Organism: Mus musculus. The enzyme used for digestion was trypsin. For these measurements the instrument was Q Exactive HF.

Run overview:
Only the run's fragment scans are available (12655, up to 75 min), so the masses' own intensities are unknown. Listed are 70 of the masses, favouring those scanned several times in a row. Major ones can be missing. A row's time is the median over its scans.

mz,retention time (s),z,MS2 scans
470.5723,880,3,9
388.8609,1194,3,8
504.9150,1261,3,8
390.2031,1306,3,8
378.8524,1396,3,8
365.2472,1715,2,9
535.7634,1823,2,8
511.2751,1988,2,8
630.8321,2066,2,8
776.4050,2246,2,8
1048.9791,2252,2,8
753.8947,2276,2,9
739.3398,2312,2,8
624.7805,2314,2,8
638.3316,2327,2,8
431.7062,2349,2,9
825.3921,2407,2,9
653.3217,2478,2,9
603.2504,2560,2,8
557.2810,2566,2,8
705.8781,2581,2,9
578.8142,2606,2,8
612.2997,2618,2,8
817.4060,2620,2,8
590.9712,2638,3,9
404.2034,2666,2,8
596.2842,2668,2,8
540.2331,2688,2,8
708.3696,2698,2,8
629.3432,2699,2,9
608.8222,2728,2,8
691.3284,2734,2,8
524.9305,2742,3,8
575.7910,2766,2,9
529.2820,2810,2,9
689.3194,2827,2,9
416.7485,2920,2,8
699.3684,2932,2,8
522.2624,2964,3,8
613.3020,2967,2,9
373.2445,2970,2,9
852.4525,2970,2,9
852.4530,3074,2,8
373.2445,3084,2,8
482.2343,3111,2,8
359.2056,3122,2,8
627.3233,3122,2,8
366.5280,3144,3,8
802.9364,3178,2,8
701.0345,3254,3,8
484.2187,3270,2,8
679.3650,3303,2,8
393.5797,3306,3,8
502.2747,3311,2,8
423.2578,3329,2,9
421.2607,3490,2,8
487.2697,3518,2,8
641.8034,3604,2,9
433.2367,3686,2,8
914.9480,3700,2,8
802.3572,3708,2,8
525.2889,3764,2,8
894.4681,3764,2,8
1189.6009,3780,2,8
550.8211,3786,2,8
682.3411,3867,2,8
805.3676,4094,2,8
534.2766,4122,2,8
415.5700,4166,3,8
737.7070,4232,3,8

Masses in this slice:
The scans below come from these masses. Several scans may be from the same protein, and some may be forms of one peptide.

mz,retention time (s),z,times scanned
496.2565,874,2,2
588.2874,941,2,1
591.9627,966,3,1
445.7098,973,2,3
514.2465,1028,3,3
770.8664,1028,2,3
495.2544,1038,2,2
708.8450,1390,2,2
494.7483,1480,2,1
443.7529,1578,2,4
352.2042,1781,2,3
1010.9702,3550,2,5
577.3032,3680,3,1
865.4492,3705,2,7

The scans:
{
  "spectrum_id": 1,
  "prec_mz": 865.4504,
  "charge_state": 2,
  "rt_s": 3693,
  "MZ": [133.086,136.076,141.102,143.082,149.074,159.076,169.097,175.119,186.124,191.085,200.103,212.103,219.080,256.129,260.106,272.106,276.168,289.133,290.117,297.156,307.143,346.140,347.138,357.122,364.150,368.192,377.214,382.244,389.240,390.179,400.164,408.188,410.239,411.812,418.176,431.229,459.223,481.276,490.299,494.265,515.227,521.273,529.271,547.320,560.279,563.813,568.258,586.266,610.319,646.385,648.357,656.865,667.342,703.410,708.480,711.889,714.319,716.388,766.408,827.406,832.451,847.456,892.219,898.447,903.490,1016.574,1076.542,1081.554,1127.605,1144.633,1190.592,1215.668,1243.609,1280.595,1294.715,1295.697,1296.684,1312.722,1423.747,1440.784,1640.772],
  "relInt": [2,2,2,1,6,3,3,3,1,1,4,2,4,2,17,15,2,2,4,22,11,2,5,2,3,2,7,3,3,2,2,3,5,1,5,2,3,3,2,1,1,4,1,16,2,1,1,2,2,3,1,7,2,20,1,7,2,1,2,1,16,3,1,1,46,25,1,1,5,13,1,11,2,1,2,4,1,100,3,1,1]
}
What each peak is:
141.102: int PA-CO
159.076: b2
169.097: int PA
175.119: y1
191.085: int SM-CO
200.103: int AQ
219.080: int SM
260.106: int MQ
272.106: b3-H2O
276.168: y2
290.117: b3
297.156: int QPA
347.138: int SMQ
377.214: y3
390.179: a4
400.164: b4-H2O
410.239: int PAQI
418.176: b4
481.276: int PAQIA
490.299: y4
515.227: b5
547.320: y5
563.813: y11-H2O++
568.258: b6-H2O
586.266: b6
610.319: int PAQIAE
646.385: y6
648.357: y13-NH3++
656.865: y13++
703.410: y7
711.889: y14-H2O++
714.319: b7
827.406: b8
832.451: y8
898.447: b9
903.490: y9
1016.574: y10
1127.605: y11-NH3
1144.633: y11
1215.668: y12
1294.715: y13-H2O
1295.697: y13-NH3
1312.722: y13
1423.747: y14-NH3
1440.784: y14
Sequences that fit:
- ASMQPAQIAEGVGITTR: 99%
Protein: Nuclear mitotic apparatus protein 1 (Numa1, E9Q7G0)

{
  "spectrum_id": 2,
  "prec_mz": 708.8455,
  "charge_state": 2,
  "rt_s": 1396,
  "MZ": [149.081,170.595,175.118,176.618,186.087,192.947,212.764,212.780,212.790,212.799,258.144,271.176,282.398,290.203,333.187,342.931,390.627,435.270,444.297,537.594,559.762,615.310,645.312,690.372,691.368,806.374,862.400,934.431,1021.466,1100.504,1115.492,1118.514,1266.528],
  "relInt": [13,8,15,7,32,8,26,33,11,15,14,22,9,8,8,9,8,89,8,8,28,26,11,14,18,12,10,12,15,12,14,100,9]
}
What each peak is:
175.118: y1
186.087: b3
333.187: y3
559.762: y11++
806.374: y8
934.431: y9
1021.466: y10
1100.504: y11-H2O
1118.514: y11
Sequences that fit:
- GAGLPSQNSNTGTGR: 99%
Protein: G patch domain-containing protein 8 (Gpatch8, A2A6A1)

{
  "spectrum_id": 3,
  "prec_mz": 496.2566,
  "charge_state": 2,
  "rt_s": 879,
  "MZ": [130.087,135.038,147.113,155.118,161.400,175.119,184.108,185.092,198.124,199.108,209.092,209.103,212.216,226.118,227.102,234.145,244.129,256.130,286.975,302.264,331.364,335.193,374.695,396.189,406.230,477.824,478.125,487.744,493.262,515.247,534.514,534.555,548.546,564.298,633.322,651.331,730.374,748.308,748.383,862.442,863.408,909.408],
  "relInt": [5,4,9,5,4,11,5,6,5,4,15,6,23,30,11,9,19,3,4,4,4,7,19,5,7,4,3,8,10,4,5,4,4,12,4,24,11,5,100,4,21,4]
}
What each peak is:
130.087: y1-NH3
147.113: y1
185.092: int PS
226.118: b2-H2O
227.102: b2-NH3
234.145: y2
244.129: b2
256.130: int PSA
335.193: y3
374.695: y8++
406.230: y4
487.744: precursor-NH3++
493.262: y5
515.247: int PSASAT
564.298: y6
633.322: y7-H2O
651.331: y7
730.374: y8-H2O
748.383: y8
863.408: y9
Sequences that fit:
- KDPSASATSK: 99%
Protein: Matrin-3 (Matr3, Q8K310)

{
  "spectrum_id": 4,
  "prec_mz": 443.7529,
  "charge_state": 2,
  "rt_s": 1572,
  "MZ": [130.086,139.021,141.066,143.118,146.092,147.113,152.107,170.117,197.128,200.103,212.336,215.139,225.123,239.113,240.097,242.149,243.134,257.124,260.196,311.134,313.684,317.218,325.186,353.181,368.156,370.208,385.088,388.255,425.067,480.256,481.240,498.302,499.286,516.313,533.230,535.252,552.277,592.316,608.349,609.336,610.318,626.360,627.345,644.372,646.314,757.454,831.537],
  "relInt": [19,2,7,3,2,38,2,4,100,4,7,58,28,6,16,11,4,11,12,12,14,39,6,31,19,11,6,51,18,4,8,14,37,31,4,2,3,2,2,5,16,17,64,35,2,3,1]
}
What each peak is:
130.086: y1-NH3
147.113: y1
200.103: int QA
215.139: a2
225.123: b2-H2O
242.149: int LQ
243.134: b2
257.124: int QQ
260.196: y2
317.218: y3
353.181: b3-H2O
370.208: int LQQ
388.255: y4
481.240: b4-H2O
499.286: y5-NH3
516.313: y5
552.277: b5-H2O
627.345: y6-NH3
644.372: y6
757.454: y7
Sequences that fit:
- ELQQAGLK: 99%
Protein: Nuclear mitotic apparatus protein 1 (Numa1, E9Q7G0)

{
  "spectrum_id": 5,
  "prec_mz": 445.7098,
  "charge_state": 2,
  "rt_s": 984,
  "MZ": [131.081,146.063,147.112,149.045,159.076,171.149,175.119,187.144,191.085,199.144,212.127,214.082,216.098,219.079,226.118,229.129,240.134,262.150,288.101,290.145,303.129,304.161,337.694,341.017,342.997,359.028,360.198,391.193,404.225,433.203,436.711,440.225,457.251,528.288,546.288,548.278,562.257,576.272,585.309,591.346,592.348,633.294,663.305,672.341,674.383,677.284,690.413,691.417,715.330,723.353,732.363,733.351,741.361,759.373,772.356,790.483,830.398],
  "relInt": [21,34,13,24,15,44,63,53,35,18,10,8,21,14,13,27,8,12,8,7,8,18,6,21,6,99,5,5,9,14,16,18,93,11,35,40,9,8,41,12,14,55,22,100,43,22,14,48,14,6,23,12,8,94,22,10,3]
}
What each peak is:
175.119: y1
191.085: a2
216.098: int SGA
219.079: b2
226.118: int GAP
229.129: y4++
288.101: b3-H2O
303.129: int SSGA
360.198: y3
440.225: y4-NH3
457.251: y4
528.288: y5
585.309: y6
672.341: y7
741.361: y8-H2O
759.373: y8
Sequences that fit:
- MSSGAPQGR: 99%
Protein: Nuclear mitotic apparatus protein 1 (Numa1, E9Q7G0)

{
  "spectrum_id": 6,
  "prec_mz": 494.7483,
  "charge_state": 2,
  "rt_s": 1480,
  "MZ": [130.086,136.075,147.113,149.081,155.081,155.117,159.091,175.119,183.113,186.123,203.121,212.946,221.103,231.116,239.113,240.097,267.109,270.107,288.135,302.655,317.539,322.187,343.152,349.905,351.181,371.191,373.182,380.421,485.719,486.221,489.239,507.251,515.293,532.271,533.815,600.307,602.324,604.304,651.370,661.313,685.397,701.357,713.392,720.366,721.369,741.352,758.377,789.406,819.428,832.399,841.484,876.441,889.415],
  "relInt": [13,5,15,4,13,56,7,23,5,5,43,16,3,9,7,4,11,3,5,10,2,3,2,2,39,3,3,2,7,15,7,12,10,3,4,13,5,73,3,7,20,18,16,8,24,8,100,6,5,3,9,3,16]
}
What each peak is:
155.081: int GP
175.119: y1
203.121: a2
231.116: b2
288.135: b3
302.655: y6++
351.181: y7++
489.239: y5-H2O
507.251: y5
604.304: y6
701.357: y7
741.352: y8-NH3
758.377: y8
889.415: y9
Sequences that fit:
- VMGPPSSGTR: 99%
Protein: Centromere protein T (Cenpt, Q3TJM4)

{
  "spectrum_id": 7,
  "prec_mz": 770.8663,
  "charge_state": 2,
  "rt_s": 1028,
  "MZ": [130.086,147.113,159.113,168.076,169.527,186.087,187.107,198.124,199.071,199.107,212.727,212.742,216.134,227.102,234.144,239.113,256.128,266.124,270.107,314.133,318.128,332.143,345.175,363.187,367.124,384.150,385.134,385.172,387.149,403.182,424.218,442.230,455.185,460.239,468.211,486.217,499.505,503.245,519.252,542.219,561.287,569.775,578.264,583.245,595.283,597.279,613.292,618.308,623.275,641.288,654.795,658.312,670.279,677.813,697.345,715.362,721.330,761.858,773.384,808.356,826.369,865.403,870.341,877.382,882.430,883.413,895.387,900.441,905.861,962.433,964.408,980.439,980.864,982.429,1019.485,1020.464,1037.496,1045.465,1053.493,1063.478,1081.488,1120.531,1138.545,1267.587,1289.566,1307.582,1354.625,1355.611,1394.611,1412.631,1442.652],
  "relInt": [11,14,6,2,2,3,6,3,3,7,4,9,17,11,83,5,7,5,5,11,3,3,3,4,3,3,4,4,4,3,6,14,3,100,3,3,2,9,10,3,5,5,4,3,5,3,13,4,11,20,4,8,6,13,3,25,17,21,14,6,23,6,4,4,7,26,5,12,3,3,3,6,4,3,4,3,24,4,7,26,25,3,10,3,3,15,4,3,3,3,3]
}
What each peak is:
130.086: y1-NH3
147.113: y1
159.113: a2
186.087: int QG
187.107: b2
199.107: int TP
216.134: y2-H2O
227.102: int PE
234.144: y2
239.113: int TH
256.128: b3-H2O
266.124: int HQ
314.133: int PES
318.128: int SET
345.175: y3-H2O
363.187: y3
385.172: b7++
403.182: b4
442.230: y4-H2O
455.185: int SETH
460.239: y4
486.217: b5-H2O
519.252: y10++
561.287: y5
569.775: y11++
613.292: a6
618.308: y6
623.275: b6-H2O
641.288: b6
677.813: y13++
697.345: y7-H2O
715.362: y7
721.330: y14++
761.858: precursor-H2O++
808.356: b8-H2O
826.369: b8
882.430: y9-H2O
883.413: y9-NH3
900.441: y9
962.433: b10-H2O
980.439: b10
1019.485: y10-H2O
1020.464: y10-NH3
1037.496: y10
1053.493: a11
1063.478: b11-H2O
1081.488: b11
1120.531: y11-H2O
1138.545: y11
1267.587: y12
1289.566: b13-H2O
1307.582: b13
1354.625: y13
1394.611: b14
Sequences that fit:
- VSSETHQGPGTPESK: 99%
Protein: Nuclear mitotic apparatus protein 1 (Numa1, E9Q7G0)

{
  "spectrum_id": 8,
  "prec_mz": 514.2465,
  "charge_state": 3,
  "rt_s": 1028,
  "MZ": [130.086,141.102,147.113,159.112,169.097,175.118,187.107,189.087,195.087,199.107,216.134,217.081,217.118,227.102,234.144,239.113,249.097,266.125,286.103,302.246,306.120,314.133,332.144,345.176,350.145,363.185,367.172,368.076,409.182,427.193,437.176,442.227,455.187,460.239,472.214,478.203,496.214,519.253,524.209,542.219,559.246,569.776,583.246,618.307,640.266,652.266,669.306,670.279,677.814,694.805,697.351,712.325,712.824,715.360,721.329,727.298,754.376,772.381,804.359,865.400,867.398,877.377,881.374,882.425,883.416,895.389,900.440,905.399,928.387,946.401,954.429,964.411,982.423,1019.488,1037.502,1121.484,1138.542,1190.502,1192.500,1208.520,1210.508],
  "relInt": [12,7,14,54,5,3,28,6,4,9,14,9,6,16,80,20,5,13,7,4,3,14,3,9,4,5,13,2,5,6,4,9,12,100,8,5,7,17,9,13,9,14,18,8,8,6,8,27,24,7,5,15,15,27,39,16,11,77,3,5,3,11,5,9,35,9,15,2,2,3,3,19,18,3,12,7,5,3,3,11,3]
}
Same neutral mass as scan 7, at another charge and at about the same time. Shared peaks include scan 7's y7, y9, y10, y10++, y11, y11++, y13++ and y14++.
What each peak is:
130.086: y1-NH3
147.113: y1
159.112: a2
169.097: b2-H2O
187.107: b2
189.087: int SE-CO
199.107: int TP
216.134: y2-H2O
217.081: int SE
217.118: y2-NH3
227.102: int PE
234.144: y2
239.113: int TH
266.125: int HQ
314.133: int PES
345.176: y3-H2O
363.185: y3
367.172: int THQ
442.227: y4-H2O
455.187: int SETH
460.239: y4
496.214: int ETHQ
519.253: y10++
569.776: y11++
618.307: y6
669.306: y13-NH3++
677.814: y13++
697.351: y7-H2O
712.325: y14-H2O++
712.824: y14-H2O++ M+1
715.360: y7
721.329: y14++
754.376: y8-H2O
772.381: y8
882.425: y9-H2O
883.416: y9-NH3
900.440: y9
1019.488: y10-H2O
1037.502: y10
1138.542: y11
Sequences that fit:
- VSSETHQGPGTPESK: 99%
Protein: Nuclear mitotic apparatus protein 1 (Numa1, E9Q7G0)

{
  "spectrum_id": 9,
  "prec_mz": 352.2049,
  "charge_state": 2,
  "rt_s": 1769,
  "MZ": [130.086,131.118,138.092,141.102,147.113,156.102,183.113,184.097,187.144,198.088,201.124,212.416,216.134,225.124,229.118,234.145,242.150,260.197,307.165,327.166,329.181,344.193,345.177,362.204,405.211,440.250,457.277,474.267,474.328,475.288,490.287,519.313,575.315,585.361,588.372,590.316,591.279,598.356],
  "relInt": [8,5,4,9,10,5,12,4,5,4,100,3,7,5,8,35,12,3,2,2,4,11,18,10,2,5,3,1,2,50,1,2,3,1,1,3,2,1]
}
What each peak is: no ion series assigned
Sequences that fit: unidentified

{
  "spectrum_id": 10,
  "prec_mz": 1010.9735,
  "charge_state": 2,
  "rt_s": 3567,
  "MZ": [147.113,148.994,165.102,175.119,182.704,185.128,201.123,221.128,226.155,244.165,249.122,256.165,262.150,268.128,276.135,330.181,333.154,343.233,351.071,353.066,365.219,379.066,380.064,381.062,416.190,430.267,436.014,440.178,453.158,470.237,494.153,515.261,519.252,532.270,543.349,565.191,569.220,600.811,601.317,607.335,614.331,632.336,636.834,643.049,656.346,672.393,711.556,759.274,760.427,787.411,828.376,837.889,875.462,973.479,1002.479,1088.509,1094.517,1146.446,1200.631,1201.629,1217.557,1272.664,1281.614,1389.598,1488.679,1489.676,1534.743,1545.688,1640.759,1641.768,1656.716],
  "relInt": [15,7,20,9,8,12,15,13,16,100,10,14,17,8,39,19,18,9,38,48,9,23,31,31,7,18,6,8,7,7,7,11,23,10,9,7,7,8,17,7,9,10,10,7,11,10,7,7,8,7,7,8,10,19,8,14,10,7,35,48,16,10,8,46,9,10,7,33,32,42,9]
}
What each peak is:
147.113: y1
201.123: b2
226.155: y2-H2O
244.165: y2
330.181: b3-H2O
333.154: int FQG
343.233: y3
430.267: y4
515.261: b5-H2O
543.349: y5
614.331: b6-H2O
632.336: b6
672.393: y6
787.411: y7
828.376: y16-H2O++
973.479: y9
1088.509: y10
1217.557: y11
1389.598: y13
1488.679: y14
1489.676: y14 M+1
1545.688: y15
1656.716: y16-NH3
Sequences that fit:
- VTFQGVGDEDGEDEISVPK: 99%
Protein: CD2 antigen cytoplasmic tail-binding protein 2 (Cd2bp2, Q9CWK3)

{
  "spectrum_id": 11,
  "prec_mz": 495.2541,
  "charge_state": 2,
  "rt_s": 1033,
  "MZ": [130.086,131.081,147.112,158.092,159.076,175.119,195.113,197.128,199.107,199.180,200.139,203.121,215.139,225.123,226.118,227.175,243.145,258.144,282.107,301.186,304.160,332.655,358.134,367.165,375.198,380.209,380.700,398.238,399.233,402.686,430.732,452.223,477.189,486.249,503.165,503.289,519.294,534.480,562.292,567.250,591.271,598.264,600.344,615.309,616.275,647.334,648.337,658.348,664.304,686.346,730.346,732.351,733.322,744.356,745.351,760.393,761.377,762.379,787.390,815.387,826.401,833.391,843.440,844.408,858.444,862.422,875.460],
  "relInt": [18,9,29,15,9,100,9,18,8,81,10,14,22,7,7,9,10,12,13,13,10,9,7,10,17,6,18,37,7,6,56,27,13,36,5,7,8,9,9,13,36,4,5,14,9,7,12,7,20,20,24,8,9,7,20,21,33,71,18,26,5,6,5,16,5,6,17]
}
What each peak is:
158.092: y1-NH3
175.119: y1
215.139: a2
225.123: b2-H2O
304.160: y2
375.198: y3
399.233: b3
430.732: y7++
486.249: precursor-H2O++
591.271: y5
615.309: b5
658.348: a6
686.346: b6
730.346: y6-NH3
787.390: a7
815.387: b7
Sequences that fit:
- ELRSEAER: 98%
Protein: Nuclear mitotic apparatus protein 1 (Numa1, E9Q7G0)

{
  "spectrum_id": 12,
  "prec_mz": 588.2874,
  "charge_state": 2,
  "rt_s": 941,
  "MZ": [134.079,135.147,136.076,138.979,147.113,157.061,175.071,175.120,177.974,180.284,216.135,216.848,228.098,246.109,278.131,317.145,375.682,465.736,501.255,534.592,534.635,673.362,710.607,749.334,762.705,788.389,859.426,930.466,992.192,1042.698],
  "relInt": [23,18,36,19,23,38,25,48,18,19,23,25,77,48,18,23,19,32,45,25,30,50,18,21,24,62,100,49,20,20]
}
What each peak is:
147.113: y1
157.061: b2-H2O
175.071: b2
228.098: b3-H2O
246.109: b3
317.145: b4
465.736: y9++
501.255: y10++
673.362: y6
788.389: y7
859.426: y8
930.466: y9
Sequences that fit:
- SSAAADSERGPK: 99%
Protein: G patch domain-containing protein 8 (Gpatch8, A2A6A1)

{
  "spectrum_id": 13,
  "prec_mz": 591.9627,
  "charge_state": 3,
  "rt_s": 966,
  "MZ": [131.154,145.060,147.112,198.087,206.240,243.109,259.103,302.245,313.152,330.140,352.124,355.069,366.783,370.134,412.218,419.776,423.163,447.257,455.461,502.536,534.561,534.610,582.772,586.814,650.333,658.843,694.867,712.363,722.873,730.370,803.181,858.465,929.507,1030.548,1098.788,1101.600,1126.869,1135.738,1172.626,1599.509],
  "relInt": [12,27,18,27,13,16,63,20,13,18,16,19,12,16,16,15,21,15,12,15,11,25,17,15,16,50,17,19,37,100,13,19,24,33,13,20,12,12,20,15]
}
What each peak is:
145.060: b2
147.112: y1
243.109: int GNA
259.103: b3
330.140: b4
370.134: b5-NH3
412.218: int KPGE
447.257: y4
586.814: y12++
650.333: y14-NH3++
658.843: y14++
712.363: y7-H2O
722.873: y16++
730.370: y7
858.465: y8
929.507: y9
1030.548: y10
1101.600: y11
1172.626: y12
Sequences that fit:
- SGNAGAGSAATAKPGEKGDK: 99%
Protein: Transcription factor SOX-4 (Sox4, Q06831)

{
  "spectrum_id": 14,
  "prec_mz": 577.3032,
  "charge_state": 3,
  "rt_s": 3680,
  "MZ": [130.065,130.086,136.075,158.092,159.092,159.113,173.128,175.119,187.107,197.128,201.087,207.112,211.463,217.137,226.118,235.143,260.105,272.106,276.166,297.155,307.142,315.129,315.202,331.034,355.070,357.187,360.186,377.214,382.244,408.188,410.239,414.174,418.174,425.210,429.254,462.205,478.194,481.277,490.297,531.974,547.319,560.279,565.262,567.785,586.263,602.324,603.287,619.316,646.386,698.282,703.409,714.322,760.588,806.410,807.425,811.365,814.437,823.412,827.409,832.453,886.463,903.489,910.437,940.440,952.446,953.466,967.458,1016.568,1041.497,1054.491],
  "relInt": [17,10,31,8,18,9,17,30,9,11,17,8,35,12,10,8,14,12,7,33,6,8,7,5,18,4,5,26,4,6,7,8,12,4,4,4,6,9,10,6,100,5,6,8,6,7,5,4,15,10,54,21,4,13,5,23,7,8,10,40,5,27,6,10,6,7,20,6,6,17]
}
The same neutral mass as scan 1, at another charge and at about the same time. Recurring here: that scan's y3, y4, y5, y6, y7, y8, y9 and y10.
What each peak is:
158.092: y1-NH3
175.119: y1
201.087: int AE
226.118: int QP
260.105: int MQ
272.106: b3-H2O
276.166: y2
297.155: int QPA
360.186: y3-NH3
377.214: y3
410.239: int PAQI
418.174: b4
425.210: int QPAQ
481.277: int PAQIA
490.297: y4
547.319: y5
586.263: b6
646.386: y6
703.409: y7
714.322: b7
814.437: y8-H2O
827.409: b8
832.453: y8
886.463: y9-NH3
903.489: y9
1016.568: y10
Sequences that fit:
- ASMQPAQIAEGVGITTR: 99%
Protein: Nuclear mitotic apparatus protein 1 (Numa1, E9Q7G0)

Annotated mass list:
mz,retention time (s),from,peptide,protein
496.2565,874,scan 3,KDPSASATSK,Matr3
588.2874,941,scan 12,SSAAADSERGPK,Gpatch8
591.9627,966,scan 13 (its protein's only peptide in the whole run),SGNAGAGSAATAKPGEKGDK,Sox4 (rests on one peptide)
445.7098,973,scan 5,MSSGAPQGR,Numa1
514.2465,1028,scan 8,VSSETHQGPGTPESK,Numa1
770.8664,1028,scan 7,VSSETHQGPGTPESK,Numa1
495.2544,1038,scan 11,ELRSEAER,Numa1
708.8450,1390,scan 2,GAGLPSQNSNTGTGR,Gpatch8
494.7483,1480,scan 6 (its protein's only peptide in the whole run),VMGPPSSGTR,Cenpt (rests on one peptide)
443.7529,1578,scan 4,ELQQAGLK,Numa1
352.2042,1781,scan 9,unknown,-
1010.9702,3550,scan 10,VTFQGVGDEDGEDEISVPK,Cd2bp2
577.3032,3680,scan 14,ASMQPAQIAEGVGITTR,Numa1
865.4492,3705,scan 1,ASMQPAQIAEGVGITTR,Numa1

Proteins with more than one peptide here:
- Scans 1, 4, 5, 7, 8, 11 and 14: 5 peptides of Nuclear mitotic apparatus protein 1 (Numa1, E9Q7G0). These scans cover residues 1629-1636, 1640-1647, 1873-1881, 1950-1966 and 1972-1986 of its 2094 residues.
- Scans 2 and 12: 2 peptides of G patch domain-containing protein 8 (Gpatch8, A2A6A1). These scans cover residues 716-727 and 1064-1078 of its 1505 residues.